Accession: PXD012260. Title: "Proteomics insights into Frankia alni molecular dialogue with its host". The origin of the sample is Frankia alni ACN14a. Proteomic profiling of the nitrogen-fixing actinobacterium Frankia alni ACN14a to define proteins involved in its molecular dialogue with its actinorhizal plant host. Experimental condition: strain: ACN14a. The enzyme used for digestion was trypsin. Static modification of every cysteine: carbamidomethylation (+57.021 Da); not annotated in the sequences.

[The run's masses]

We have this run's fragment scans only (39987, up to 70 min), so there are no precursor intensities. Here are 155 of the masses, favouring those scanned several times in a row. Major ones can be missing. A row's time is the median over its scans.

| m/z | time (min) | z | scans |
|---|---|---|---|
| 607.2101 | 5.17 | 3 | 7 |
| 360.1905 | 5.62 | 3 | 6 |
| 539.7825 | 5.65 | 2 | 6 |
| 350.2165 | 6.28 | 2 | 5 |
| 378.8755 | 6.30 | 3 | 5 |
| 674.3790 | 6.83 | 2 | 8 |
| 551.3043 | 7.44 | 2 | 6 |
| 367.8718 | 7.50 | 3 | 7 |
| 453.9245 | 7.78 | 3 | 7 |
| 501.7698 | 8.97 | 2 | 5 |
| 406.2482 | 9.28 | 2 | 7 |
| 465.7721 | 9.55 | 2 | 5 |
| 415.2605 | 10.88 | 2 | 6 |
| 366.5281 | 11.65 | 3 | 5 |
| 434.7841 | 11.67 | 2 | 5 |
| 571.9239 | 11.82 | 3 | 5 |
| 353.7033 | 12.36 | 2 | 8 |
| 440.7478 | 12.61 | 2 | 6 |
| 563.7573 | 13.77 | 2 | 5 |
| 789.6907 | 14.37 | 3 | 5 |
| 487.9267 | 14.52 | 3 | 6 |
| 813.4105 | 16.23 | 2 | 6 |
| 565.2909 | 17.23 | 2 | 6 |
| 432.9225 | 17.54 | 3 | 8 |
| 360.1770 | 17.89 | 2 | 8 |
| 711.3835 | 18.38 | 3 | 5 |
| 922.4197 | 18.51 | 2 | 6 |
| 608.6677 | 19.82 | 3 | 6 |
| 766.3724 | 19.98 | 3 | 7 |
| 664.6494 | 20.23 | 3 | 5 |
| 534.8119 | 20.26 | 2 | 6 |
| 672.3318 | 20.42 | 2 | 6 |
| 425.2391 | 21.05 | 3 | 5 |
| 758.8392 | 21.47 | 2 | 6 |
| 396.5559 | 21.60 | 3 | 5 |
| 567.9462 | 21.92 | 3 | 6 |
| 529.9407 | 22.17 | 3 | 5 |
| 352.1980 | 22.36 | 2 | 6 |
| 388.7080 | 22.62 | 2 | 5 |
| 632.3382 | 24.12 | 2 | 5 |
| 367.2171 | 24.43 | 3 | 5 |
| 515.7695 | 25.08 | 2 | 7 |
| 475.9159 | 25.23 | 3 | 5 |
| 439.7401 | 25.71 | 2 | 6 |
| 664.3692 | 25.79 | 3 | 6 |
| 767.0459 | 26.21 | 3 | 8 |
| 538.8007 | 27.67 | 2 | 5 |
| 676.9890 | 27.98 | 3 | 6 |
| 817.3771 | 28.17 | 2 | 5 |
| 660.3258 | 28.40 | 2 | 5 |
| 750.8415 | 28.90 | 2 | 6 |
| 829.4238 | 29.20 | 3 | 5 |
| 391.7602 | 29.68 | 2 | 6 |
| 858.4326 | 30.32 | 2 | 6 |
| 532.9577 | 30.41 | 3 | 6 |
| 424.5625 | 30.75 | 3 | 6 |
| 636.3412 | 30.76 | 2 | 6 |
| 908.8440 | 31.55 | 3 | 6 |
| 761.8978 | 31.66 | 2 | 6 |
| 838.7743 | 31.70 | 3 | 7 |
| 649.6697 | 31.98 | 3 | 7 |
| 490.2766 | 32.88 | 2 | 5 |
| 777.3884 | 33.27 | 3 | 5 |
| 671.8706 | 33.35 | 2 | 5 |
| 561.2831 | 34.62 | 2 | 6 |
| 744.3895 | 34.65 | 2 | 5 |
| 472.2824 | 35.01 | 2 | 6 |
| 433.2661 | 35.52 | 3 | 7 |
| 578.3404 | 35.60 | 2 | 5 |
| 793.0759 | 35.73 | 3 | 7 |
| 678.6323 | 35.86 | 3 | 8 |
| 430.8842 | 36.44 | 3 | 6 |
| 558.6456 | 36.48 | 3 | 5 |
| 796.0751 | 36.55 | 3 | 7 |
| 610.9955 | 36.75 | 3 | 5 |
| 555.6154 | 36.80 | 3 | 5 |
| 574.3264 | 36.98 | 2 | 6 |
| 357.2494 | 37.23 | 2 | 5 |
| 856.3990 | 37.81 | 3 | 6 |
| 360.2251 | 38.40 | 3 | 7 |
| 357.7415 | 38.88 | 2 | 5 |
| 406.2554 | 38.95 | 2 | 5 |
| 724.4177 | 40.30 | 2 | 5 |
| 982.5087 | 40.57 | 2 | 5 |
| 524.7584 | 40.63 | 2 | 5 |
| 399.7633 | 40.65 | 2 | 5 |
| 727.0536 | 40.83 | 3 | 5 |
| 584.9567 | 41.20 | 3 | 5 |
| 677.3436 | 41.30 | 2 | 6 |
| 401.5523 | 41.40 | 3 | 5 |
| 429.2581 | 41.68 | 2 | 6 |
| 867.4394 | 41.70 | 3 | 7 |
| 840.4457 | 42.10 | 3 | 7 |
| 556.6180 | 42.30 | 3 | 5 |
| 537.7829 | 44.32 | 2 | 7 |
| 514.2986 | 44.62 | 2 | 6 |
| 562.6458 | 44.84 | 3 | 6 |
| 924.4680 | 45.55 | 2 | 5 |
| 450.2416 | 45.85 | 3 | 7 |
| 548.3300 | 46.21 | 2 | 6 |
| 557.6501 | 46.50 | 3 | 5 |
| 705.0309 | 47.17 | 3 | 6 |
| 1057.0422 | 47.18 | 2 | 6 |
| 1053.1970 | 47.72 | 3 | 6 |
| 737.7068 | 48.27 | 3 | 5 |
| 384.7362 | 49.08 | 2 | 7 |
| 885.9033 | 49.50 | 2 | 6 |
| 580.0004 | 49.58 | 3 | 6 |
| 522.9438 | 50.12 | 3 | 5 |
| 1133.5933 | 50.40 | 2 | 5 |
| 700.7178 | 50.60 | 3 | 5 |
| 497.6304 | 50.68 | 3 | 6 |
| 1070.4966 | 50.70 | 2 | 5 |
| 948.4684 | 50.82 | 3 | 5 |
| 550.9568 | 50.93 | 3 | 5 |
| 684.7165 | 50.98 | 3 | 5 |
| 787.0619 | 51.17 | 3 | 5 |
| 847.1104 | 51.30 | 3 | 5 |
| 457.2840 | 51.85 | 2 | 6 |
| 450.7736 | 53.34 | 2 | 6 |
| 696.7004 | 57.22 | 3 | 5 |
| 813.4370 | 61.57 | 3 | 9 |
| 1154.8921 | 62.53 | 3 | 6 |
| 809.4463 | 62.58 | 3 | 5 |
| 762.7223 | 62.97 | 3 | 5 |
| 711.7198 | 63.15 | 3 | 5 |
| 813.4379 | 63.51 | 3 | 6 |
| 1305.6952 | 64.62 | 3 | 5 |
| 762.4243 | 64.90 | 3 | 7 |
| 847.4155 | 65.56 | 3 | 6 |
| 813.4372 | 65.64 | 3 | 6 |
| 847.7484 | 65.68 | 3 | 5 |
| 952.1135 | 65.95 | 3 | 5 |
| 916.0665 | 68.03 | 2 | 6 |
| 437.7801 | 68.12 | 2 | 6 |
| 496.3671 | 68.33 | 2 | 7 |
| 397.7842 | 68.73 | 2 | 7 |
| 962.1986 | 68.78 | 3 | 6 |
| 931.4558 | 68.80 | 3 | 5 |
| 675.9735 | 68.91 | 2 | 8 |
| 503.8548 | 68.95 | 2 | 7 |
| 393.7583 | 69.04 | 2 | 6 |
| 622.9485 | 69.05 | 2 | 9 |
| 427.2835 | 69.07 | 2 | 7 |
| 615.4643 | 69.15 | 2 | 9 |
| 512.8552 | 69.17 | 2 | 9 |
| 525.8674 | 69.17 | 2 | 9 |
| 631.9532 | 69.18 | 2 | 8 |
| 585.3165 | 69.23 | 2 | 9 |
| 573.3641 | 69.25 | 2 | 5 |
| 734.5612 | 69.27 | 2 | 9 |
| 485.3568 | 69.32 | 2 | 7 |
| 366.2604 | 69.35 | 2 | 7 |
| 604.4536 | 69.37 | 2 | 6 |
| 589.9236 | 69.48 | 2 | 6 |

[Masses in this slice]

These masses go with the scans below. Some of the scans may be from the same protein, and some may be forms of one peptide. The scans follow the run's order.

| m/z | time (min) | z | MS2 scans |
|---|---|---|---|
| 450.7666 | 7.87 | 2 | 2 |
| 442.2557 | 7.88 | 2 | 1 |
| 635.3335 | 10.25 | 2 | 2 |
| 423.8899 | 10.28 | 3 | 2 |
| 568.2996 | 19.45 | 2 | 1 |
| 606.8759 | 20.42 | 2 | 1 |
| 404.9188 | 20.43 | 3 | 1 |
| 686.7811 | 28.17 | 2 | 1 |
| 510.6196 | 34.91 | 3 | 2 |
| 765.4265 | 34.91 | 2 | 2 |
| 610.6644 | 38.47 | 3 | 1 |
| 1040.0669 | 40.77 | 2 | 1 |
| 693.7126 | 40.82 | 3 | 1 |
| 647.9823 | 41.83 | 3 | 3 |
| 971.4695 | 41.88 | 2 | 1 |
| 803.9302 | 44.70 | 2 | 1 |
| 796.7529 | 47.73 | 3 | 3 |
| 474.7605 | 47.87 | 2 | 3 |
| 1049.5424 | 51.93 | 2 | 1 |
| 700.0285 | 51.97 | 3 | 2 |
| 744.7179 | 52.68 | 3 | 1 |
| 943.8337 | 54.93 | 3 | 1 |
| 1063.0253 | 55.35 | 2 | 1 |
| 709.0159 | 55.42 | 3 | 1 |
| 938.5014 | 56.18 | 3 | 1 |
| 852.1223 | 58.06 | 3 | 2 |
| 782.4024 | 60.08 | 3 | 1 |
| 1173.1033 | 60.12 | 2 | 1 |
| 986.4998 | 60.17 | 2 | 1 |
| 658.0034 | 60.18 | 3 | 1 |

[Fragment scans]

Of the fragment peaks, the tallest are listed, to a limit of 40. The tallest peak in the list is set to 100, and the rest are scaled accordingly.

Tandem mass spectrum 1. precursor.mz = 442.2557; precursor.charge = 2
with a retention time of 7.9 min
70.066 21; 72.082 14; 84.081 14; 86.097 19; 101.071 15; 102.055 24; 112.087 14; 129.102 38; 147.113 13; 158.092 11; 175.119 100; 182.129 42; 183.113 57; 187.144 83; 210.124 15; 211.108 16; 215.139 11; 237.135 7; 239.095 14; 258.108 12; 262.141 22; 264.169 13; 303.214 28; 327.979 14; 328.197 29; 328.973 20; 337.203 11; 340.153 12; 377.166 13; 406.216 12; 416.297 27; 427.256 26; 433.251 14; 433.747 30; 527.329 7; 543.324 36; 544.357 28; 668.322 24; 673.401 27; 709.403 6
Best match: (pyro)-QVEQIKR - near certain
From: Large ribosomal subunit protein bL9 (rplI, Q0RAR7)
Labelled peaks: 175.119 (y1 +R), 303.214 (y2 +K), 416.297 (y3 +I), 544.357 (y4 +Q), 673.401 (y5 +E), 337.203 (y5²⁺), 211.108 (b2 +(pyro)-QV), 340.153 (b3 +E), 158.092 (y1-NH3), 527.329 (y4-NH3), 264.169 (y4-NH3²⁺), 328.197 (y5-H2O²⁺), 183.113 (a2), 433.251 (p-H2O²⁺), 258.108 (internal EQ), 72.082 (immonium V), 84.081 (immonium K-NH3), 86.097 (immonium L/I), 101.071 (immonium Q), 102.055 (immonium E), 112.087 (immonium R-NH3)

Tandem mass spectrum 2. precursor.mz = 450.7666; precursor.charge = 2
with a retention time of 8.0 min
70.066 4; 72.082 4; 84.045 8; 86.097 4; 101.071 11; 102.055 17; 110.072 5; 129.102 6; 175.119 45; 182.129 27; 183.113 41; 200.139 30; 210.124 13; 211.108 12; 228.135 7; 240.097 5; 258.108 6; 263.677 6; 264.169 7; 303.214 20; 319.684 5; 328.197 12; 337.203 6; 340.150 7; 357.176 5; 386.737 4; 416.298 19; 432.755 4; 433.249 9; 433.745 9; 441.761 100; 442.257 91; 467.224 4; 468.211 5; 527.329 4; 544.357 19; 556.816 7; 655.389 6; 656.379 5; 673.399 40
Compared with scan 1, the neutral mass is about 17.02 Da heavier. Shared peaks include that scan's y1, y2, y3, y4, y5 and y5²⁺. Shifted by that mass: that scan's b2 to 228.135, b3 to 357.176.
Best match: QVEQIKR - near certain
From: Large ribosomal subunit protein bL9 (rplI, Q0RAR7)
Labelled peaks: 175.119 (y1 +R), 303.214 (y2 +K), 416.298 (y3 +I), 544.357 (y4 +Q), 673.399 (y5 +E), 337.203 (y5²⁺), 386.737 (y6²⁺ +V), 228.135 (b2 +QV), 357.176 (b3 +E), 527.329 (y4-NH3), 264.169 (y4-NH3²⁺), 655.389 (y5-H2O), 328.197 (y5-H2O²⁺), 210.124 (b2-H2O), 211.108 (b2-NH3), 340.150 (b3-NH3), 467.224 (b4-H2O), 468.211 (b4-NH3), 101.071 (a1), 200.139 (a2), 441.761 (p-H2O²⁺), 442.257 (p-NH3²⁺), 240.097 (internal EQ-H2O), 258.108 (internal EQ), 72.082 (immonium V), 84.045 (immonium E-H2O), 86.097 (immonium L/I), 102.055 (immonium E)

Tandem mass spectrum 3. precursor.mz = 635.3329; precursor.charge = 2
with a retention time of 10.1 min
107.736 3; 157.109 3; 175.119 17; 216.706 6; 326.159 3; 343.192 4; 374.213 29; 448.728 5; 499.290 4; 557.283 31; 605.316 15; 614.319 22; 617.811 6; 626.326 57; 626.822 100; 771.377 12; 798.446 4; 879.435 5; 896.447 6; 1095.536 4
Best match: WRRPGGADQAR - very likely
From: N-acetyltransferase domain-containing protein (FRAAL3741, Q0RJC8)
Labelled peaks: 175.119 (y1 +R), 374.213 (y3 +QA), 771.377 (y8), 343.192 (b2 +WR), 499.290 (b3 +R), 896.447 (b8), 448.728 (b8²⁺), 1095.536 (b10 +QA), 157.109 (y1-H2O), 326.159 (b2-NH3), 879.435 (b8-NH3), 626.326 (p-H2O²⁺), 626.822 (p-NH3²⁺)

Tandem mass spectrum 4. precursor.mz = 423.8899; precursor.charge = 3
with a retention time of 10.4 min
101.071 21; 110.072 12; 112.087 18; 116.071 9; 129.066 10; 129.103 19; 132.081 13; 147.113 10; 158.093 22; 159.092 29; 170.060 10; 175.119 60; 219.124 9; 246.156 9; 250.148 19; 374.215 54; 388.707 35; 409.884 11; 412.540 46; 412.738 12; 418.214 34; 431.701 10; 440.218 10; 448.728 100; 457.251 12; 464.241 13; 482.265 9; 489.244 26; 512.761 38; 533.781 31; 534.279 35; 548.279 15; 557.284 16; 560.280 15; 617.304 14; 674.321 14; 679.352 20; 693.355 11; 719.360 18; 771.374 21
The same neutral mass as scan 3, in a different charge state and at about the same time. Shared peaks include scan 3's b8²⁺, y1, y3 and y8.
Best match: WRRPGGADQAR - near certain
From: N-acetyltransferase domain-containing protein (FRAAL3741, Q0RJC8)
Labelled peaks: 175.119 (y1 +R), 246.156 (y2 +A), 374.215 (y3 +Q), 489.244 (y4 +D), 560.280 (y5 +A), 617.304 (y6 +G), 674.321 (y7 +G), 771.374 (y8 +P), 464.241 (y9²⁺ +R), 250.148 (b3²⁺ +WRR), 448.728 (b8²⁺), 512.761 (b9²⁺ +Q), 548.279 (b10²⁺ +A), 158.093 (y1-NH3), 533.781 (y10-NH3²⁺), 482.265 (b3-NH3), 693.355 (b6-NH3), 440.218 (b8-NH3²⁺), 418.214 (p-NH3³⁺), 129.066 (internal GA), 101.071 (immonium Q), 112.087 (immonium R-NH3), 159.092 (immonium W), 534.279 (y10-NH3²⁺ isotope)

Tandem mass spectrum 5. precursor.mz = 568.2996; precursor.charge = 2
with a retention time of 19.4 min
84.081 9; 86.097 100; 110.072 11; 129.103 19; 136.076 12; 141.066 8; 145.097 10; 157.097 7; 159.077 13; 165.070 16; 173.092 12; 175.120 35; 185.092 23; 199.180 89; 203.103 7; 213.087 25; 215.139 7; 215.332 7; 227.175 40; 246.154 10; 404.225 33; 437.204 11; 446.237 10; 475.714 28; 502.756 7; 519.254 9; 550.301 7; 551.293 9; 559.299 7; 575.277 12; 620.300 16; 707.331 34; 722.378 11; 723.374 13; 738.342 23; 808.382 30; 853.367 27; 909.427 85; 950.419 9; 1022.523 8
Best match: ILTTSTDGTAR - near certain
From: Uncharacterized protein (FRAAL5563, Q0REB4)
Labelled peaks: 175.120 (y1 +R), 246.154 (y2 +A), 404.225 (y4 +GT), 519.254 (y5 +D), 620.300 (y6 +T), 707.331 (y7 +S), 808.382 (y8 +T), 909.427 (y9 +T), 1022.523 (y10 +L), 227.175 (b2 +IL), 502.756 (y10-H2O²⁺), 199.180 (a2), 559.299 (p-H2O²⁺), 141.066 (internal GT-H2O), 145.097 (internal TA-CO), 159.077 (internal GT), 173.092 (internal TA), 185.092 (internal TT-H2O), 203.103 (internal TT), 215.139 (internal LT), 86.097 (immonium L/I)
Likely co-fragmented peptide: ADPDYEAEAR, 2+, precursor 568.75. Ions: 446.237 (y4), 575.277 (y5), 738.342 (y6), 853.367 (y7), 950.419 (y8)

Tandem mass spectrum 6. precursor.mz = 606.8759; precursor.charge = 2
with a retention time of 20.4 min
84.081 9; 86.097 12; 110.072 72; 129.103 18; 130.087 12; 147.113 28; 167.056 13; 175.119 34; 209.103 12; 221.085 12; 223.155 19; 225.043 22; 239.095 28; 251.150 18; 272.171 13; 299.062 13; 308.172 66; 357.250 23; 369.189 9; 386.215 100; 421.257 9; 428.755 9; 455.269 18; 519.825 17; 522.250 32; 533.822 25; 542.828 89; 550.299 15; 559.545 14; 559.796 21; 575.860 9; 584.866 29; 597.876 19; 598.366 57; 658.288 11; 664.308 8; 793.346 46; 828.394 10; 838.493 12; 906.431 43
Best match: RRVELTTPIK - toss-up
From: Large ribosomal subunit protein bL9 (rplI, Q0RAR7), if the peptide is right
Labelled peaks: 147.113 (y1 +K), 357.250 (y3 +PI), 428.755 (b7²⁺), 533.822 (b9²⁺ +PI), 129.103 (y1-H2O), 130.087 (y1-NH3), 519.825 (y9-H2O²⁺), 838.493 (b7-H2O), 597.876 (p-H2O²⁺), 598.366 (p-NH3²⁺), 84.081 (immonium K-NH3), 86.097 (immonium L/I)
Likely co-fragmented peptide: VAHIEYDPNR, 2+, precursor 607.30. Ions: 175.119 (y1), 308.172 (b3), 386.215 (y3), 421.257 (b4), 550.299 (b5), 664.308 (y5), 793.346 (y6), 828.394 (b7), 906.431 (y7)

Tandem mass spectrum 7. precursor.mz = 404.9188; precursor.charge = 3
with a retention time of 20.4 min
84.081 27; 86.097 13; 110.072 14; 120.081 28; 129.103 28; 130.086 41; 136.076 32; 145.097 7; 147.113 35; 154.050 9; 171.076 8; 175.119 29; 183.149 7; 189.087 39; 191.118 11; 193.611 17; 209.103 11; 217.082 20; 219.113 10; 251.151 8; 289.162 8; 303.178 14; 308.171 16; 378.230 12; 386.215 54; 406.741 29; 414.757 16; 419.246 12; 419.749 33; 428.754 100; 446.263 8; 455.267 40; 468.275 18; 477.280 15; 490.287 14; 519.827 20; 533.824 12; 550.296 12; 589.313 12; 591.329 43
Best match: RRVELTTPIK - very likely
From: Large ribosomal subunit protein bL9 (rplI, Q0RAR7)
Labelled peaks: 147.113 (y1 +K), 378.230 (b6²⁺), 428.754 (b7²⁺ +T), 477.280 (b8²⁺ +P), 533.824 (b9²⁺ +I), 129.103 (y1-H2O), 130.086 (y1-NH3), 419.749 (b7-H2O²⁺), 468.275 (b8-H2O²⁺), 84.081 (immonium K-NH3), 86.097 (immonium L/I)

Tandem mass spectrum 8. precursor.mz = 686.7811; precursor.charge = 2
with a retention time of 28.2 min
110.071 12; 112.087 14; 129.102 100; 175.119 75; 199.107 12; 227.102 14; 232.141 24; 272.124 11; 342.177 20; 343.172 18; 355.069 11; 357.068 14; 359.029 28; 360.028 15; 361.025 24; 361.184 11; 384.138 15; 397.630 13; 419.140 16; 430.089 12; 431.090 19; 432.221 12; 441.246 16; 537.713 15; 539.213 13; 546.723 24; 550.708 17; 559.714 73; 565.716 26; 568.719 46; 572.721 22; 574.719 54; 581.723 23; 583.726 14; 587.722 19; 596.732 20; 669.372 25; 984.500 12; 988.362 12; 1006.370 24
Best match: unknown

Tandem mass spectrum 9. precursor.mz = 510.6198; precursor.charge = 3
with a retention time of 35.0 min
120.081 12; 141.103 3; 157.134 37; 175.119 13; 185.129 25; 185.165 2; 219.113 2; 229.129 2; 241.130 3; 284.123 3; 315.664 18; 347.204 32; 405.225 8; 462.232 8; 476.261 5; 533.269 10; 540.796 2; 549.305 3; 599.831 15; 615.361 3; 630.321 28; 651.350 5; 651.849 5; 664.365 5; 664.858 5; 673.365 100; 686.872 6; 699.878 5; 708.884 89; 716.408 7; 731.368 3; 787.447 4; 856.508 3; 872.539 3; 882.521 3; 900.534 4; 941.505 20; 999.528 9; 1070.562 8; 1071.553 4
Best match: IAFTRPLTPADTAR - near certain
From: N-acetyltransferase domain-containing protein (FRAAL3741, Q0RJC8)
Labelled peaks: 175.119 (y1 +R), 347.204 (y3 +TA), 462.232 (y4 +D), 533.269 (y5 +A), 630.321 (y6 +P), 315.664 (y6²⁺), 731.368 (y7 +T), 941.505 (y9 +PL), 549.305 (y10²⁺ +R), 599.831 (y11²⁺ +T), 673.365 (y12²⁺ +F), 708.884 (y13²⁺ +A), 185.129 (b2 +IA), 900.534 (b8), 229.129 (y2-NH3), 540.796 (y10-NH3²⁺), 664.365 (y12-H2O²⁺), 664.858 (y12-NH3²⁺), 699.878 (y13-H2O²⁺), 882.521 (b8-H2O), 157.134 (a2), 872.539 (a8), 219.113 (internal AF), 284.123 (internal PAD), 405.225 (internal FTR), 476.261 (internal AFTR), 120.081 (immonium F)

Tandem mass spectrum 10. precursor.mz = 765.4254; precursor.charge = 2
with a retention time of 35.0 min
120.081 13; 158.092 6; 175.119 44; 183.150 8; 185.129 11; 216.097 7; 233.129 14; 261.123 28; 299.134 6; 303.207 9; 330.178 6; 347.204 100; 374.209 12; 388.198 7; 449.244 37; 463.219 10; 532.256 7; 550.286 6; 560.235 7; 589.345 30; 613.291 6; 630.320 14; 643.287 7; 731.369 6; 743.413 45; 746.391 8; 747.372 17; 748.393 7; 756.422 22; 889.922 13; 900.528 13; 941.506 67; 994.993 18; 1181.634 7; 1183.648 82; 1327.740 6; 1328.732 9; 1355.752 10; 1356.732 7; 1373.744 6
Same neutral mass as scan 9, in a different charge state and at about the same time. Shared peaks include that scan's b2, b8, y1, y3, y6, y7 and y9.
Best match: IAFTRPLTPADTAR - very likely
From: N-acetyltransferase domain-containing protein (FRAAL3741, Q0RJC8)
Labelled peaks: 175.119 (y1 +R), 347.204 (y3 +TA), 630.320 (y6 +PAD), 731.369 (y7 +T), 941.506 (y9 +PL), 185.129 (b2 +IA), 589.345 (b5 +FTR), 900.528 (b8 +PLT), 1183.648 (b11 +PAD), 158.092 (y1-NH3), 330.178 (y3-NH3), 613.291 (y6-NH3), 1181.634 (y11-NH3), 756.422 (p-H2O²⁺), 120.081 (immonium F)

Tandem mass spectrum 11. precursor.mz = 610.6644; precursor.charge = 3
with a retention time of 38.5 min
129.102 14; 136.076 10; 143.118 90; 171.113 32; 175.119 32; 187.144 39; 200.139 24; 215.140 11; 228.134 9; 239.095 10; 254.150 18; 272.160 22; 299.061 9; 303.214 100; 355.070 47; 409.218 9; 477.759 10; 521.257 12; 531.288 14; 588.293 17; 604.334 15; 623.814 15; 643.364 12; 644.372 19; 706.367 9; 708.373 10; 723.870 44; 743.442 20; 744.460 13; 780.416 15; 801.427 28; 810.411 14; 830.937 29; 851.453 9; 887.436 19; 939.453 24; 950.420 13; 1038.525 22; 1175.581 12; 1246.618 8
Best match: none found
Several fragments fit a peptide of similar m/z: GITISIAHVEYQTDKR, 3+, precursor 611.00. Ions: 171.113 (b2), 175.119 (y1), 272.160 (b3), 303.214 (y2), 810.411 (y6), 939.453 (y7), 1038.525 (y8), 1175.581 (y9), 1246.618 (y10)

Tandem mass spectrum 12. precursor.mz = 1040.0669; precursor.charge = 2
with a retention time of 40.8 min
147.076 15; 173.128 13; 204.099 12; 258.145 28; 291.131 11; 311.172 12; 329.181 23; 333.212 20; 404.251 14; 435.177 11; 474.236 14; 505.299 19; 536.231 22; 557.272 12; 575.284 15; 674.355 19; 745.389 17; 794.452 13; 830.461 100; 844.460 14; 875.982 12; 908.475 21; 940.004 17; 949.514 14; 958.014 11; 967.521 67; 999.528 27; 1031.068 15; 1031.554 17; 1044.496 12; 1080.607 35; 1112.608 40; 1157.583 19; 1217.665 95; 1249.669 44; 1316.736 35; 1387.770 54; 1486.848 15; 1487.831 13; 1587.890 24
Best match: SLGAYTVAVHLHPEVTASVK - near certain
From: Large ribosomal subunit protein bL9 (rplI, Q0RAR7)
Labelled peaks: 333.212 (y3 +SVK), 404.251 (y4 +A), 505.299 (y5 +T), 830.461 (y8 +PEV), 967.521 (y9 +H), 1080.607 (y10 +L), 1217.665 (y11 +H), 1316.736 (y12 +V), 1387.770 (y13 +A), 1486.848 (y14 +V), 1587.890 (y15 +T), 794.452 (y15²⁺), 875.982 (y16²⁺ +Y), 940.004 (y18²⁺ +GA), 258.145 (b3 +SLG), 329.181 (b4 +A), 999.528 (b10), 1112.608 (b11 +L), 1249.669 (b12 +H), 949.514 (y9-H2O), 311.172 (b4-H2O), 474.236 (b5-H2O), 575.284 (b6-H2O), 674.355 (b7-H2O), 745.389 (b8-H2O), 844.460 (b9-H2O), 908.475 (b18-H2O²⁺), 958.014 (b19-H2O²⁺), 173.128 (a2), 1031.068 (p-H2O²⁺), 1031.554 (p-NH3²⁺)

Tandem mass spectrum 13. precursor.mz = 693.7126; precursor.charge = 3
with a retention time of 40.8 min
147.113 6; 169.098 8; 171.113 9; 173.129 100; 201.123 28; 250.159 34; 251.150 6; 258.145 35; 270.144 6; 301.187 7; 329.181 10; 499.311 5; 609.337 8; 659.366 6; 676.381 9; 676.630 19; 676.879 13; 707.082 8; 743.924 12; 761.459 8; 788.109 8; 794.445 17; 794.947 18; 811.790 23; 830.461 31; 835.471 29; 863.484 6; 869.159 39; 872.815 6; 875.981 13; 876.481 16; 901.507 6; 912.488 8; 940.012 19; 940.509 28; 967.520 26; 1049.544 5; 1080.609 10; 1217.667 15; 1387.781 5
The same neutral mass as scan 12, in a different charge state and at about the same time. Recurring here: that scan's y8, y9, y10, y11, y13, y15²⁺, y16²⁺ and y18²⁺.
Best match: SLGAYTVAVHLHPEVTASVK - near certain
From: Large ribosomal subunit protein bL9 (rplI, Q0RAR7)
Labelled peaks: 147.113 (y1 +K), 830.461 (y8), 967.520 (y9 +H), 1080.609 (y10 +L), 1217.667 (y11 +H), 609.337 (y11²⁺), 1387.781 (y13 +AV), 743.924 (y14²⁺ +V), 794.445 (y15²⁺ +T), 875.981 (y16²⁺ +Y), 940.012 (y18²⁺ +GA), 201.123 (b2 +SL), 258.145 (b3 +G), 329.181 (b4 +A), 173.129 (a2), 301.187 (a4), 171.113 (internal LG), 251.150 (internal HL), 794.947 (y15²⁺ isotope), 876.481 (y16²⁺ isotope), 940.509 (y18²⁺ isotope)

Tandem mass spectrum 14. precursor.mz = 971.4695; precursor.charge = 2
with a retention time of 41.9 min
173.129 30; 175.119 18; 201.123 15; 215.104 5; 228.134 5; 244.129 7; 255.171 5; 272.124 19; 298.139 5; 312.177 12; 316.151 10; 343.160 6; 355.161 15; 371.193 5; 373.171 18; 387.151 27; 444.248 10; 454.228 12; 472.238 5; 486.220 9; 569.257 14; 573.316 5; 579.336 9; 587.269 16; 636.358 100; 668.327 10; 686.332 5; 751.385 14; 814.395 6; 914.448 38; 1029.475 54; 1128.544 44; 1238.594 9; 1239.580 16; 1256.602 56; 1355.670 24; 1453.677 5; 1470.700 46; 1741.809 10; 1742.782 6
Best match: TVDGVDVQVDYDGPGLHR - near certain
From: N-acetyltransferase domain-containing protein (FRAAL3741, Q0RJC8)
Labelled peaks: 175.119 (y1 +R), 312.177 (y2 +H), 579.336 (y5 +PGL), 636.358 (y6 +G), 751.385 (y7 +D), 914.448 (y8 +Y), 1029.475 (y9 +D), 1128.544 (y10 +V), 1256.602 (y11 +Q), 1355.670 (y12 +V), 1470.700 (y13 +D), 1741.809 (y16 +DGV), 201.123 (b2 +TV), 316.151 (b3 +D), 373.171 (b4 +G), 472.238 (b5 +V), 587.269 (b6 +D), 686.332 (b7 +V), 814.395 (b8 +Q), 1238.594 (y11-H2O), 1239.580 (y11-NH3), 1453.677 (y13-NH3), 298.139 (b3-H2O), 355.161 (b4-H2O), 454.228 (b5-H2O), 569.257 (b6-H2O), 668.327 (b7-H2O), 173.129 (a2), 444.248 (a5), 215.104 (internal VD), 228.134 (internal VQ), 272.124 (internal VDG), 343.160 (internal DVQ), 371.193 (internal VDGV), 387.151 (internal DGVD)

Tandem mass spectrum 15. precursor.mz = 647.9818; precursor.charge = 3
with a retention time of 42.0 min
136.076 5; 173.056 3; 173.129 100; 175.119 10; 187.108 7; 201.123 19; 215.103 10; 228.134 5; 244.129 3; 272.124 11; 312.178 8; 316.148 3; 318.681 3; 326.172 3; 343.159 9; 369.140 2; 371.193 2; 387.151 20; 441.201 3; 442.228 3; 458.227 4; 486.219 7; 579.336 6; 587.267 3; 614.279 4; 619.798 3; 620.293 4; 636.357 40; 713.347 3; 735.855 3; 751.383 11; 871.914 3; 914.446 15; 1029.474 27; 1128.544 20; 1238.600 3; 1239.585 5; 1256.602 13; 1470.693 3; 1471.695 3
Same neutral mass as scan 14, in a different charge state and at about the same time. The peaks in common include scan 14's y5, y6, y7, y8, y9, y10, y11 and y13.
Best match: TVDGVDVQVDYDGPGLHR - near certain
From: N-acetyltransferase domain-containing protein (FRAAL3741, Q0RJC8)
Labelled peaks: 175.119 (y1 +R), 312.178 (y2 +H), 579.336 (y5 +PGL), 636.357 (y6 +G), 318.681 (y6²⁺), 751.383 (y7 +D), 914.446 (y8 +Y), 1029.474 (y9 +D), 1128.544 (y10 +V), 1256.602 (y11 +Q), 1470.693 (y13 +DV), 735.855 (y13²⁺), 201.123 (b2 +TV), 316.148 (b3 +D), 587.267 (b6 +GVD), 1238.600 (y11-H2O), 1239.585 (y11-NH3), 619.798 (y11-H2O²⁺), 620.293 (y11-NH3²⁺), 173.129 (a2), 173.056 (internal DG), 187.108 (internal VD-CO), 215.103 (internal VD), 228.134 (internal VQ), 272.124 (internal VDG), 343.159 (internal DVQ), 371.193 (internal VDGV), 387.151 (internal DGVD), 442.228 (internal VDVQ), 136.076 (immonium Y), 1471.695 (y13 isotope)

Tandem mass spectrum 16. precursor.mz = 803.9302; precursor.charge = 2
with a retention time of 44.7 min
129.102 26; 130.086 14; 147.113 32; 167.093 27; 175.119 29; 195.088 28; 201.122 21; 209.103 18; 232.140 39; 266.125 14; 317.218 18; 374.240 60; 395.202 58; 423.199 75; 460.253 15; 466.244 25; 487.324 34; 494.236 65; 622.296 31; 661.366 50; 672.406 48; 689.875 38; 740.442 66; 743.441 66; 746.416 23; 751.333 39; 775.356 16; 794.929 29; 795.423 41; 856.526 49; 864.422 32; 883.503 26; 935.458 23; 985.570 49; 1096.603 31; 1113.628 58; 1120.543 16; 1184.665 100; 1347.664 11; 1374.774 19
Best match: DLGHAQEIAGQLGGLK - near certain
From: Large ribosomal subunit protein bL9 (rplI, Q0RAR7)
Labelled peaks: 147.113 (y1 +K), 317.218 (y3 +GL), 374.240 (y4 +G), 487.324 (y5 +L), 672.406 (y7 +GQ), 743.441 (y8 +A), 856.526 (y9 +I), 985.570 (y10 +E), 1113.628 (y11 +Q), 1184.665 (y12 +A), 661.366 (y13²⁺ +H), 689.875 (y14²⁺ +G), 746.416 (y15²⁺ +L), 423.199 (b4), 494.236 (b5 +A), 622.296 (b6 +Q), 751.333 (b7 +E), 864.422 (b8 +I), 935.458 (b9 +A), 1120.543 (b11 +GQ), 1347.664 (b14 +LGG), 129.102 (y1-H2O), 130.086 (y1-NH3), 1096.603 (y11-NH3), 201.122 (a2), 395.202 (a4), 466.244 (a5), 794.929 (p-H2O²⁺), 795.423 (p-NH3²⁺), 167.093 (internal GH-CO), 195.088 (internal GH), 209.103 (internal HA), 266.125 (internal GHA)

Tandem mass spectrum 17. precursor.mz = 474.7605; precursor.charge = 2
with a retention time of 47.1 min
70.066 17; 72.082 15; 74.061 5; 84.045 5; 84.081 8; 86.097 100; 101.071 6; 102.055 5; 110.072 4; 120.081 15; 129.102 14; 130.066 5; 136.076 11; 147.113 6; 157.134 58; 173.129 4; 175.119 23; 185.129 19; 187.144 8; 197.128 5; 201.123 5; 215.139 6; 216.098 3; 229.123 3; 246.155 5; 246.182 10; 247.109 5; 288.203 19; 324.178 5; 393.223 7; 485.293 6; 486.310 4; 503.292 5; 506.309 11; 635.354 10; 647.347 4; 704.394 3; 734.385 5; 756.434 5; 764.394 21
Best match: ITSPFDLR - very likely
From: Uncharacterized protein (FRAAL5563, Q0REB4)
Labelled peaks: 175.119 (y1 +R), 288.203 (y2 +L), 647.347 (y5 +PFD), 324.178 (y5²⁺), 734.385 (y6 +S), 215.139 (b2 +IT), 197.128 (b2-H2O), 187.144 (a2), 70.066 (immonium P), 74.061 (immonium T), 86.097 (immonium L/I), 120.081 (immonium F)

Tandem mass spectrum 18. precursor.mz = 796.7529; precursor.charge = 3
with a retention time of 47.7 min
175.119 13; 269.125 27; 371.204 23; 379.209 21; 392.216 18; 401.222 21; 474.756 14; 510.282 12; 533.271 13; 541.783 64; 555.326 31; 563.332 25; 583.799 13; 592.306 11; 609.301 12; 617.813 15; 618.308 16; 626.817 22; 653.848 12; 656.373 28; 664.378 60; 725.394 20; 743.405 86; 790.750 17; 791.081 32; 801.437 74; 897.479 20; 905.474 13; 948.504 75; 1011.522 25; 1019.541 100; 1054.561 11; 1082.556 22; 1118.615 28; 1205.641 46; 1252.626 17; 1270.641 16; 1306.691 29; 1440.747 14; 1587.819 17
Best match: RVDAITSPGNATSVAFHTAIGFR - near certain
From: N-acetyltransferase domain-containing protein (FRAAL3741, Q0RJC8)
Labelled peaks: 175.119 (y1 +R), 379.209 (y3 +GF), 563.332 (y5 +AI), 664.378 (y6 +T), 801.437 (y7 +H), 401.222 (y7²⁺), 948.504 (y8 +F), 474.756 (y8²⁺), 1019.541 (y9 +A), 1118.615 (y10 +V), 1205.641 (y11 +S), 1306.691 (y12 +T), 653.848 (y12²⁺), 371.204 (b3 +RVD), 555.326 (b5 +AI), 656.373 (b6 +T), 743.405 (b7 +S), 897.479 (b9 +PG), 1011.522 (b10 +N), 1082.556 (b11 +A), 541.783 (b11²⁺), 592.306 (b12²⁺ +T), 1270.641 (b13 +S), 1440.747 (b15 +VA), 1587.819 (b16 +F), 392.216 (y7-H2O²⁺), 725.394 (b7-H2O), 533.271 (b11-NH3²⁺), 583.799 (b12-NH3²⁺), 1252.626 (b13-H2O), 626.817 (b13-H2O²⁺), 1054.561 (a11), 790.750 (p-H2O³⁺), 791.081 (p-NH3³⁺), 269.125 (internal PGN)

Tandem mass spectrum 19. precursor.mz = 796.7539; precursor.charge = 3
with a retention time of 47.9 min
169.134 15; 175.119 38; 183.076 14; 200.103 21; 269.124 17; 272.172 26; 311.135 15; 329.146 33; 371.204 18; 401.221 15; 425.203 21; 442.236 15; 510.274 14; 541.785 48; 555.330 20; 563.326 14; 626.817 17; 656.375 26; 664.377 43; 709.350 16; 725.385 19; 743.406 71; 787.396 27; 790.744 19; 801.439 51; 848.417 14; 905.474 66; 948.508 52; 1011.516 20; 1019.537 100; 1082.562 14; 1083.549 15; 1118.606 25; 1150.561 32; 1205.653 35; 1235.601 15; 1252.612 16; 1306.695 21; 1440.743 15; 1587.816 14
The same precursor as scan 18 and at about the same time. Recurring here: that scan's y6, y7, y7²⁺, y8, y9, y10, y11 and y12.
Best match: RVDAITSPGNATSVAFHTAIGFR - near certain
From: N-acetyltransferase domain-containing protein (FRAAL3741, Q0RJC8)
Labelled peaks: 175.119 (y1 +R), 563.326 (y5), 664.377 (y6 +T), 801.439 (y7 +H), 401.221 (y7²⁺), 948.508 (y8 +F), 1019.537 (y9 +A), 510.274 (y9²⁺), 1118.606 (y10 +V), 1205.653 (y11 +S), 1306.695 (y12 +T), 371.204 (b3 +RVD), 442.236 (b4 +A), 555.330 (b5 +I), 656.375 (b6 +T), 743.406 (b7 +S), 1011.516 (b10 +PGN), 1082.562 (b11 +A), 541.785 (b11²⁺), 1440.743 (b15), 1587.816 (b16 +F), 725.385 (b7-H2O), 1252.612 (b13-H2O), 626.817 (b13-H2O²⁺), 790.744 (p-H2O³⁺), 269.124 (internal PGN)
Likely co-fragmented peptide: QAEIMNPVFASADAK, 2+, precursor 796.39. Ions: 200.103 (b2), 329.146 (b3), 709.350 (y7), 905.474 (y9), 1150.561 (y11)

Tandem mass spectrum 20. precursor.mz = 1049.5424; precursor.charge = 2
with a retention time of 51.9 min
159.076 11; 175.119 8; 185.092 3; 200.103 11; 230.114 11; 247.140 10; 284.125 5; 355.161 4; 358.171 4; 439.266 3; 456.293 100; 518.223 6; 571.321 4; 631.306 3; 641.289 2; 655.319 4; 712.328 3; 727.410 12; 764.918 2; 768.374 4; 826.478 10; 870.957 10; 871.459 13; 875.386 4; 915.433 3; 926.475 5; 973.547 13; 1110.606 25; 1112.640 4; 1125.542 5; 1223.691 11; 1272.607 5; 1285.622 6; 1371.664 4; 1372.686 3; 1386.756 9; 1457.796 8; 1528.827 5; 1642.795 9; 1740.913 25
Best match: SAAQPDAAYIHFVGVDPALR - near certain
From: N-acetyltransferase domain-containing protein (FRAAL3741, Q0RJC8)
Labelled peaks: 175.119 (y1 +R), 456.293 (y4 +PAL), 571.321 (y5 +D), 727.410 (y7 +GV), 826.478 (y8 +V), 973.547 (y9 +F), 1110.606 (y10 +H), 1223.691 (y11 +I), 1386.756 (y12 +Y), 1457.796 (y13 +A), 1528.827 (y14 +A), 764.918 (y14²⁺), 1740.913 (y16 +PD), 870.957 (y16²⁺), 159.076 (b2 +SA), 230.114 (b3 +A), 358.171 (b4 +Q), 641.289 (b7 +PDA), 712.328 (b8 +A), 875.386 (b9 +Y), 1125.542 (b11 +IH), 1272.607 (b12 +F), 1371.664 (b13 +V), 1642.795 (b16 +GVD), 439.266 (y4-NH3), 926.475 (y17-NH3²⁺), 200.103 (internal AQ), 284.125 (internal PDA), 355.161 (internal PDAA), 518.223 (internal PDAAY), 631.306 (internal PDAAYI), 871.459 (y16²⁺ isotope)

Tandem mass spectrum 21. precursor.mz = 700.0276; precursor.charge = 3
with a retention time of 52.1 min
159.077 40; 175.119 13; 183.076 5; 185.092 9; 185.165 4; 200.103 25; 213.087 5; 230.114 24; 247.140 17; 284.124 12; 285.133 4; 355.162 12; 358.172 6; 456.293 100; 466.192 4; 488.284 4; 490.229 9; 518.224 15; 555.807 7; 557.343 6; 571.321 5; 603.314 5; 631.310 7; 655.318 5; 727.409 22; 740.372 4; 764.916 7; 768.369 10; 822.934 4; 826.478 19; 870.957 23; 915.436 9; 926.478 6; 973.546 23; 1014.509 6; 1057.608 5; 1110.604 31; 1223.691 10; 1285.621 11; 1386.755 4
Same neutral mass as scan 20, in a different charge state and at about the same time. Recurring here: scan 20's y7, y8, y9, y10, y11, y12, y14²⁺ and y16²⁺.
Best match: SAAQPDAAYIHFVGVDPALR - near certain
From: N-acetyltransferase domain-containing protein (FRAAL3741, Q0RJC8)
Labelled peaks: 175.119 (y1 +R), 456.293 (y4 +PAL), 571.321 (y5 +D), 727.409 (y7 +GV), 826.478 (y8 +V), 973.546 (y9 +F), 1110.604 (y10 +H), 555.807 (y10²⁺), 1223.691 (y11 +I), 1386.755 (y12 +Y), 764.916 (y14²⁺ +AA), 870.957 (y16²⁺ +PD), 159.077 (b2 +SA), 230.114 (b3 +A), 358.172 (b4 +Q), 926.478 (y17-NH3²⁺), 185.092 (internal PD-CO), 200.103 (internal AQ), 213.087 (internal PD), 284.124 (internal PDA), 285.133 (internal HF), 355.162 (internal PDAA), 518.224 (internal PDAAY), 631.310 (internal PDAAYI)

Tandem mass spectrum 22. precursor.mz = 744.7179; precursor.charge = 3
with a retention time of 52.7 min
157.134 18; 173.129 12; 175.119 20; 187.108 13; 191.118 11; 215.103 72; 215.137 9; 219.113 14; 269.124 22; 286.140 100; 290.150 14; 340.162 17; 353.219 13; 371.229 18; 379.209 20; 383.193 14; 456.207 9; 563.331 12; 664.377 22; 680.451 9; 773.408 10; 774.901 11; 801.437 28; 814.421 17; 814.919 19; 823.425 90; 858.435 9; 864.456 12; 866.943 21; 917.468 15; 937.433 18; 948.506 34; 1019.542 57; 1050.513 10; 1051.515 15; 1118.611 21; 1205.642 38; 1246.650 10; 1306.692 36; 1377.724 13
Relative to scan 18, this peptide measures about 156.11 Da lighter. The peaks in common include that scan's y5, y6, y7, y8, y9, y10, y11 and y12. Moved by the same mass: scan 18's b3 to 215.103 (b2 here).
Best match: VDAITSPGNATSVAFHTAIGFR - near certain
From: N-acetyltransferase domain-containing protein (FRAAL3741, Q0RJC8)
Labelled peaks: 175.119 (y1 +R), 379.209 (y3 +GF), 563.331 (y5 +AI), 664.377 (y6 +T), 801.437 (y7 +H), 948.506 (y8 +F), 1019.542 (y9 +A), 1118.611 (y10 +V), 1205.642 (y11 +S), 1306.692 (y12 +T), 1377.724 (y13 +A), 774.901 (y15²⁺ +GN), 823.425 (y16²⁺ +P), 866.943 (y17²⁺ +S), 917.468 (y18²⁺ +T), 215.103 (b2 +VD), 286.140 (b3 +A), 814.421 (y16-H2O²⁺), 814.919 (y16-NH3²⁺), 858.435 (y17-NH3²⁺), 187.108 (a2), 191.118 (internal AF-CO), 215.137 (internal IT), 219.113 (internal AF), 269.124 (internal PGN), 340.162 (internal PGNA)

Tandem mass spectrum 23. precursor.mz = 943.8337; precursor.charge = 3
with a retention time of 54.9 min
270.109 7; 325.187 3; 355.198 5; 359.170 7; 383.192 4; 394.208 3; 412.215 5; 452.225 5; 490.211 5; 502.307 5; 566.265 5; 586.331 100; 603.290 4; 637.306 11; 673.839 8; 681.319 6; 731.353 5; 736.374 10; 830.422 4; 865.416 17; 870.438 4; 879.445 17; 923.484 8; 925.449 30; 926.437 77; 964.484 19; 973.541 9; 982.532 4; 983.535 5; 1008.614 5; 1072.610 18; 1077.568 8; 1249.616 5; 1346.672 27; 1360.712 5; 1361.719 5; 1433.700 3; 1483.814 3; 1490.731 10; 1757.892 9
Best match: M(ox)KLILTQEVPGLGSPGDIVEVANGYGR - near certain
From: Large ribosomal subunit protein bL9 (rplI, Q0RAR7)
Labelled peaks: 452.225 (y4), 566.265 (y5 +N), 637.306 (y6 +A), 736.374 (y7 +V), 865.416 (y8 +E), 964.484 (y9 +V), 1077.568 (y10 +I), 1249.616 (y12 +GD), 1346.672 (y13 +P), 673.839 (y13²⁺), 1433.700 (y14 +S), 1490.731 (y15 +G), 1757.892 (y18 +PGL), 879.445 (y18²⁺), 502.307 (b4), 973.541 (b8), 1072.610 (b9 +V), 1483.814 (b14), 870.438 (y18-H2O²⁺), 1008.614 (b9-CH4SO), 270.109 (internal PGD), 325.187 (internal PGLG), 355.198 (internal LGSP), 383.192 (internal EVPG)

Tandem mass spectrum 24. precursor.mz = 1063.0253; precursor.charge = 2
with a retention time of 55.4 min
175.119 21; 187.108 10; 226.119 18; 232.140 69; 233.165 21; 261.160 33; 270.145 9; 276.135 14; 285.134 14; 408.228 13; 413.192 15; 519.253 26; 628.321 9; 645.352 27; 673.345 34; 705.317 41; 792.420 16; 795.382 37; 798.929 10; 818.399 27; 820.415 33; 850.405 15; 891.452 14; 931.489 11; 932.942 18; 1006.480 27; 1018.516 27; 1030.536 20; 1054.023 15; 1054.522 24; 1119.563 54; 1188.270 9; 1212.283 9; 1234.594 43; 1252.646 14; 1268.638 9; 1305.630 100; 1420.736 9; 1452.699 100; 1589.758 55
Best match: LFFQHFADTSLLGEATDGR - near certain
From: N-acetyltransferase domain-containing protein (FRAAL3741, Q0RJC8)
Labelled peaks: 175.119 (y1 +R), 232.140 (y2 +G), 519.253 (y5 +ATD), 705.317 (y7 +GE), 818.399 (y8 +L), 931.489 (y9 +L), 1018.516 (y10 +S), 1119.563 (y11 +T), 1234.594 (y12 +D), 1305.630 (y13 +A), 1452.699 (y14 +F), 1589.758 (y15 +H), 795.382 (y15²⁺), 932.942 (y17²⁺ +FQ), 261.160 (b2 +LF), 408.228 (b3 +F), 673.345 (b5 +QH), 820.415 (b6 +F), 891.452 (b7 +A), 1006.480 (b8 +D), 1420.736 (b12), 850.405 (y16-H2O²⁺), 233.165 (a2), 645.352 (a5), 792.420 (a6), 1054.023 (p-H2O²⁺), 276.135 (internal FQ), 285.134 (internal HF), 413.192 (internal FQH), 1054.522 (p-H2O²⁺ isotope)

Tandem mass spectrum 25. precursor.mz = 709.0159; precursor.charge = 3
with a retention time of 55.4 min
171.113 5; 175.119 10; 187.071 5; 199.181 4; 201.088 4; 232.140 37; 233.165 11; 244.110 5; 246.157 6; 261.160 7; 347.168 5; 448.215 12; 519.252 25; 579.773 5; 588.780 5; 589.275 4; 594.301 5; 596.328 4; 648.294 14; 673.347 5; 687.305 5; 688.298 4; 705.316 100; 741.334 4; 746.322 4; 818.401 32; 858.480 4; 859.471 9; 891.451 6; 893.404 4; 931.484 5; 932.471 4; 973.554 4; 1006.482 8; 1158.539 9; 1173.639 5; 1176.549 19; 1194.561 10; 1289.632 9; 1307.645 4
The same neutral mass as scan 24, at another charge and at about the same time. Shared peaks include scan 24's b7, b8, y1, y2, y5, y7, y8 and y9.
Best match: LFFQHFADTSLLGEATDGR - near certain
From: N-acetyltransferase domain-containing protein (FRAAL3741, Q0RJC8)
Labelled peaks: 175.119 (y1 +R), 232.140 (y2 +G), 347.168 (y3 +D), 448.215 (y4 +T), 519.252 (y5 +A), 648.294 (y6 +E), 705.316 (y7 +G), 818.401 (y8 +L), 931.484 (y9 +L), 261.160 (b2 +LF), 673.347 (b5 +FQH), 891.451 (b7 +FA), 1006.482 (b8 +D), 1194.561 (b10 +TS), 1307.645 (b11 +L), 687.305 (y7-H2O), 1176.549 (b10-H2O), 588.780 (b10-H2O²⁺), 589.275 (b10-NH3²⁺), 1289.632 (b11-H2O), 233.165 (a2), 171.113 (internal LG), 187.071 (internal AD), 201.088 (internal EA)

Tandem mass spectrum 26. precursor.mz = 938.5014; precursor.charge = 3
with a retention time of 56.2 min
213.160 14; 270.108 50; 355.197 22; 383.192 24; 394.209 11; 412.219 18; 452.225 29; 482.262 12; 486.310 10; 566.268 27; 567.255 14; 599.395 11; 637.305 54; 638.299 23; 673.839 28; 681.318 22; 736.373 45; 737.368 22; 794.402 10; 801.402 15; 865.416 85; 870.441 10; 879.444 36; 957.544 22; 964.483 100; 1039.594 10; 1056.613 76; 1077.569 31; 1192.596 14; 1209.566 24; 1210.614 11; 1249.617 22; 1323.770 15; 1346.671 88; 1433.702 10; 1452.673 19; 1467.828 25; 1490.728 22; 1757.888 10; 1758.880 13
Compared with scan 23, this peptide measures about 16.00 Da lighter. Shared peaks include scan 23's y10, y12, y13, y13²⁺, y14, y15, y18 and y18²⁺. Moved by the same mass: scan 23's b4 to 486.310, b8 to 957.544, b9 to 1056.613, b14 to 1467.828.
Best match: MKLILTQEVPGLGSPGDIVEVANGYGR - near certain
From: Large ribosomal subunit protein bL9 (rplI, Q0RAR7)
Labelled peaks: 452.225 (y4), 566.268 (y5 +N), 637.305 (y6 +A), 736.373 (y7 +V), 865.416 (y8 +E), 964.483 (y9 +V), 1077.569 (y10 +I), 1192.596 (y11 +D), 1249.617 (y12 +G), 1346.671 (y13 +P), 673.839 (y13²⁺), 1433.702 (y14 +S), 1490.728 (y15 +G), 1757.888 (y18 +PGL), 879.444 (y18²⁺), 486.310 (b4), 599.395 (b5 +L), 957.544 (b8 +TQE), 1056.613 (b9 +V), 1323.770 (b12 +PGL), 1467.828 (b14 +GS), 870.441 (y18-H2O²⁺), 1039.594 (b9-NH3), 213.160 (internal IV), 270.108 (internal PGD), 355.197 (internal LGSP), 383.192 (internal EVPG), 412.219 (internal PGLGS), 482.262 (internal PGDIV), 1758.880 (y18 isotope)

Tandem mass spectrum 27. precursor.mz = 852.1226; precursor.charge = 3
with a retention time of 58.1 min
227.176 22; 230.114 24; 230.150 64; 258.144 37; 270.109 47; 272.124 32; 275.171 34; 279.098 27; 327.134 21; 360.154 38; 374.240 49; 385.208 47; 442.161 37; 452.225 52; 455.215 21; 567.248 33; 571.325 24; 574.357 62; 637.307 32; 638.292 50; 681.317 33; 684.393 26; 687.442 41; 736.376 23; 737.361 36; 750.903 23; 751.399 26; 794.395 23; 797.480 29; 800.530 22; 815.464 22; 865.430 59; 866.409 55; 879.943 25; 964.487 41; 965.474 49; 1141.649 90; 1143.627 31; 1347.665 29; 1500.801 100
Relative to scan 26, the neutral mass is about 259.14 Da lighter. The peaks in common include that scan's y4, y6, y7 and y9. Moved by the same mass: that scan's b4 to 227.176 (b2 here), b9 to 797.480 (b7 here).
Best match: LILTQEVPGLGSPGDIVEVANGYGR - very likely
From: Large ribosomal subunit protein bL9 (rplI, Q0RAR7)
Labelled peaks: 452.225 (y4), 637.307 (y6 +AN), 736.376 (y7 +V), 964.487 (y9 +VE), 227.176 (b2 +LI), 797.480 (b7), 737.361 (y15-NH3²⁺)
Likely co-fragmented peptide: IGVDYYLTKPFDPDELITVVQK, 3+, precursor 851.79. Ions: 275.171 (y2), 374.240 (y3), 385.208 (b4), 574.357 (y5), 687.442 (y6), 800.530 (y7), 1141.649 (y10), 1500.801 (y13)

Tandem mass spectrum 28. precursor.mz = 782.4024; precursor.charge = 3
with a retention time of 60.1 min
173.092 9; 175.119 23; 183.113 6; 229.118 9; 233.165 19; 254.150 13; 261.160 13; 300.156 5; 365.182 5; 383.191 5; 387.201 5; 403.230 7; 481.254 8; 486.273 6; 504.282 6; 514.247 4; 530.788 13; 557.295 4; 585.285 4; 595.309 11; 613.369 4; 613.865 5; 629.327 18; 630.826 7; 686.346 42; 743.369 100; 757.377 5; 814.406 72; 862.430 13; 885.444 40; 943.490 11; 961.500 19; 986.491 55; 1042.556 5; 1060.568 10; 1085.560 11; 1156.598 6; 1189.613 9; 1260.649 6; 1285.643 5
Best match: LFGSVTAADVVEAVTAAGGPELDR - near certain
From: Large ribosomal subunit protein bL9 (rplI, Q0RAR7)
Labelled peaks: 175.119 (y1 +R), 403.230 (y3 +LD), 629.327 (y5 +PE), 686.346 (y6 +G), 743.369 (y7 +G), 814.406 (y8 +A), 885.444 (y9 +A), 986.491 (y10 +T), 1085.560 (y11 +V), 1156.598 (y12 +A), 1285.643 (y13 +E), 261.160 (b2 +LF), 504.282 (b5 +GSV), 862.430 (b9), 961.500 (b10 +V), 1060.568 (b11 +V), 1189.613 (b12 +E), 1260.649 (b13 +A), 387.201 (b4-H2O), 486.273 (b5-H2O), 943.490 (b10-H2O), 1042.556 (b11-H2O), 233.165 (a2), 173.092 (internal TA), 229.118 (internal VE), 300.156 (internal VEA)

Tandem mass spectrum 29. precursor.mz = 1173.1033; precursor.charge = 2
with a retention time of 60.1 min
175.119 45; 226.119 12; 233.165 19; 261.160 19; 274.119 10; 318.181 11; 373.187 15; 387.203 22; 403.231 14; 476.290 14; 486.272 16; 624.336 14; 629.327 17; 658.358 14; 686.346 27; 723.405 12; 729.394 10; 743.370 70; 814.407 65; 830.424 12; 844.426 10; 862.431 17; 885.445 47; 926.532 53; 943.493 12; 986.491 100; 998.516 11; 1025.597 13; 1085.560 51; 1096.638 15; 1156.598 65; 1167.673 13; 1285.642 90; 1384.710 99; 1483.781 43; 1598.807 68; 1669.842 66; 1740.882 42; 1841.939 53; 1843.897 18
Same neutral mass as scan 28, at another charge and at about the same time. The peaks in common include that scan's y6, y7, y8, y9, y10, y11, y12 and y13.
Best match: LFGSVTAADVVEAVTAAGGPELDR - near certain
From: Large ribosomal subunit protein bL9 (rplI, Q0RAR7)
Labelled peaks: 175.119 (y1 +R), 403.231 (y3 +LD), 629.327 (y5 +PE), 686.346 (y6 +G), 743.370 (y7 +G), 814.407 (y8 +A), 885.445 (y9 +A), 986.491 (y10 +T), 1085.560 (y11 +V), 1156.598 (y12 +A), 1285.642 (y13 +E), 1384.710 (y14 +V), 1483.781 (y15 +V), 1598.807 (y16 +D), 1669.842 (y17 +A), 1740.882 (y18 +A), 1841.939 (y19 +T), 261.160 (b2 +LF), 318.181 (b3 +G), 862.431 (b9), 387.203 (b4-H2O), 486.272 (b5-H2O), 658.358 (b7-H2O), 729.394 (b8-H2O), 844.426 (b9-H2O), 943.493 (b10-H2O), 233.165 (a2)

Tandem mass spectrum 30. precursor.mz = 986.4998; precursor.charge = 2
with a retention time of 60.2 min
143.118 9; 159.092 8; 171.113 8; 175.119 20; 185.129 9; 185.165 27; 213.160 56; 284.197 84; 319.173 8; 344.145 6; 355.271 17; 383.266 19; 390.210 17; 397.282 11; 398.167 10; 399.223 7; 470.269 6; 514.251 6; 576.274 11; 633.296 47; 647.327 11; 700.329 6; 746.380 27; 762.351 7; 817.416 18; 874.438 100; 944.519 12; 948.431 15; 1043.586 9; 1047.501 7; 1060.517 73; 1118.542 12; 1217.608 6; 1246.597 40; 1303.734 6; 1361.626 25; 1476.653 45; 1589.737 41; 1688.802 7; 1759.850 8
Best match: VLAVLDDWWGALGGEAGSR - near certain
From: N-acetyltransferase domain-containing protein (FRAAL3741, Q0RJC8)
Labelled peaks: 175.119 (y1 +R), 319.173 (y3 +GS), 390.210 (y4 +A), 576.274 (y6 +GE), 633.296 (y7 +G), 746.380 (y8 +L), 817.416 (y9 +A), 874.438 (y10 +G), 1060.517 (y11 +W), 1246.597 (y12 +W), 1361.626 (y13 +D), 1476.653 (y14 +D), 1589.737 (y15 +L), 1688.802 (y16 +V), 1759.850 (y17 +A), 213.160 (b2 +VL), 284.197 (b3 +A), 383.266 (b4 +V), 185.165 (a2), 355.271 (a4), 143.118 (internal AV-CO), 171.113 (internal AV), 185.129 (internal LA), 344.145 (internal LDD), 397.282 (internal LAVL), 399.223 (internal AVLD), 159.092 (immonium W)

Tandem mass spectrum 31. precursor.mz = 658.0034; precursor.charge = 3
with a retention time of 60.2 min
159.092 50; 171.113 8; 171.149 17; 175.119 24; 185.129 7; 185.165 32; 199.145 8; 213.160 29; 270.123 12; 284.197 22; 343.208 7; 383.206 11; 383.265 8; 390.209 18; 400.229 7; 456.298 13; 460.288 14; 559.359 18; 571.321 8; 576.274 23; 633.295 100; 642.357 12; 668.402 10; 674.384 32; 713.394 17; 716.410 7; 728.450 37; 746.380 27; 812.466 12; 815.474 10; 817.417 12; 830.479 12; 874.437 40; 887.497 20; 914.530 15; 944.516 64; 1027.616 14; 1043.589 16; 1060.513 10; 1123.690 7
The same neutral mass as scan 30, at another charge and at about the same time. The peaks in common include that scan's y1, y4, y6, y7, y8, y9, y10 and y11.
Best match: VLAVLDDWWGALGGEAGSR - near certain
From: N-acetyltransferase domain-containing protein (FRAAL3741, Q0RJC8)
Labelled peaks: 175.119 (y1 +R), 390.209 (y4 +AGS), 576.274 (y6 +GE), 633.295 (y7 +G), 746.380 (y8 +L), 817.417 (y9 +A), 874.437 (y10 +G), 1060.513 (y11 +W), 213.160 (b2 +VL), 284.197 (b3 +A), 383.265 (b4 +V), 185.165 (a2), 171.113 (internal AV), 185.129 (internal LA), 159.092 (immonium W)

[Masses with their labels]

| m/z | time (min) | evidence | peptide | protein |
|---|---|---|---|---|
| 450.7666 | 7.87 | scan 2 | QVEQIKR | rplI |
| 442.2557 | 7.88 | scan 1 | (pyro)-QVEQIKR | rplI |
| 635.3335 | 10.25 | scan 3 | WRRPGGADQAR | N-acetyltransferase domain-containing protein (Q0RJC8) |
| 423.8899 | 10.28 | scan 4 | WRRPGGADQAR | N-acetyltransferase domain-containing protein (Q0RJC8) |
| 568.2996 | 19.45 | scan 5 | ILTTSTDGTAR | Uncharacterized protein (Q0REB4) |
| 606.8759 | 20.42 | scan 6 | RRVELTTPIK (uncertain) | rplI, if the peptide is right |
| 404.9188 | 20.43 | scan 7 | RRVELTTPIK | rplI |
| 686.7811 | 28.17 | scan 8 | not assigned | - |
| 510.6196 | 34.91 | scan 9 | IAFTRPLTPADTAR | N-acetyltransferase domain-containing protein (Q0RJC8) |
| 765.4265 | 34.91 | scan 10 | IAFTRPLTPADTAR | N-acetyltransferase domain-containing protein (Q0RJC8) |
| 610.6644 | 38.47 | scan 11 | not assigned | - |
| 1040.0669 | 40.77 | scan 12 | SLGAYTVAVHLHPEVTASVK | rplI |
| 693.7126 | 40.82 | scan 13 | SLGAYTVAVHLHPEVTASVK | rplI |
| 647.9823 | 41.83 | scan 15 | TVDGVDVQVDYDGPGLHR | N-acetyltransferase domain-containing protein (Q0RJC8) |
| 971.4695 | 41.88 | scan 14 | TVDGVDVQVDYDGPGLHR | N-acetyltransferase domain-containing protein (Q0RJC8) |
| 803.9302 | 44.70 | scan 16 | DLGHAQEIAGQLGGLK | rplI |
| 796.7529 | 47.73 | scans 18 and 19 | RVDAITSPGNATSVAFHTAIGFR | N-acetyltransferase domain-containing protein (Q0RJC8) |
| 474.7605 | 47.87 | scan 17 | ITSPFDLR | Uncharacterized protein (Q0REB4) |
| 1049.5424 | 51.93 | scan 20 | SAAQPDAAYIHFVGVDPALR | N-acetyltransferase domain-containing protein (Q0RJC8) |
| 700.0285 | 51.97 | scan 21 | SAAQPDAAYIHFVGVDPALR | N-acetyltransferase domain-containing protein (Q0RJC8) |
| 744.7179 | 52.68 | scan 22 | VDAITSPGNATSVAFHTAIGFR | N-acetyltransferase domain-containing protein (Q0RJC8) |
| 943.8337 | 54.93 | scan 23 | M(ox)KLILTQEVPGLGSPGDIVEVANGYGR | rplI |
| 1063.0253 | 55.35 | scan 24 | LFFQHFADTSLLGEATDGR | N-acetyltransferase domain-containing protein (Q0RJC8) |
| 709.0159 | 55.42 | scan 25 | LFFQHFADTSLLGEATDGR | N-acetyltransferase domain-containing protein (Q0RJC8) |
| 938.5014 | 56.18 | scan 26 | MKLILTQEVPGLGSPGDIVEVANGYGR | rplI |
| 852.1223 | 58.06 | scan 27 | LILTQEVPGLGSPGDIVEVANGYGR | rplI |
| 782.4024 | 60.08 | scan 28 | LFGSVTAADVVEAVTAAGGPELDR | rplI |
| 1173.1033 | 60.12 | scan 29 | LFGSVTAADVVEAVTAAGGPELDR | rplI |
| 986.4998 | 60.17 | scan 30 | VLAVLDDWWGALGGEAGSR | N-acetyltransferase domain-containing protein (Q0RJC8) |
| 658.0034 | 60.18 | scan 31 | VLAVLDDWWGALGGEAGSR | N-acetyltransferase domain-containing protein (Q0RJC8) |

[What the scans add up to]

- Scans 1, 2, 7, 12, 13, 16, 23, 26, 27, 28 and 29: 7 peptides of Large ribosomal subunit protein bL9 (rplI, Q0RAR7). These scans cover residues 1-27, 46-52, 61-76 and 89-142 of its 148 residues. Scan 6 may belong here too.
- Scans 3, 4, 9, 10, 14, 15, 18, 19, 20, 21, 22, 24, 25, 30 and 31: 8 peptides of N-acetyltransferase domain-containing protein (FRAAL3741, Q0RJC8). These scans cover residues 3-32, 41-59, 69-88, 111-133 and 140-171 of its 175 residues.
- Scans 5 and 17: 2 peptides of Uncharacterized protein (FRAAL5563, Q0REB4). These scans cover residues 171-178 and 989-999 of its 1578 residues.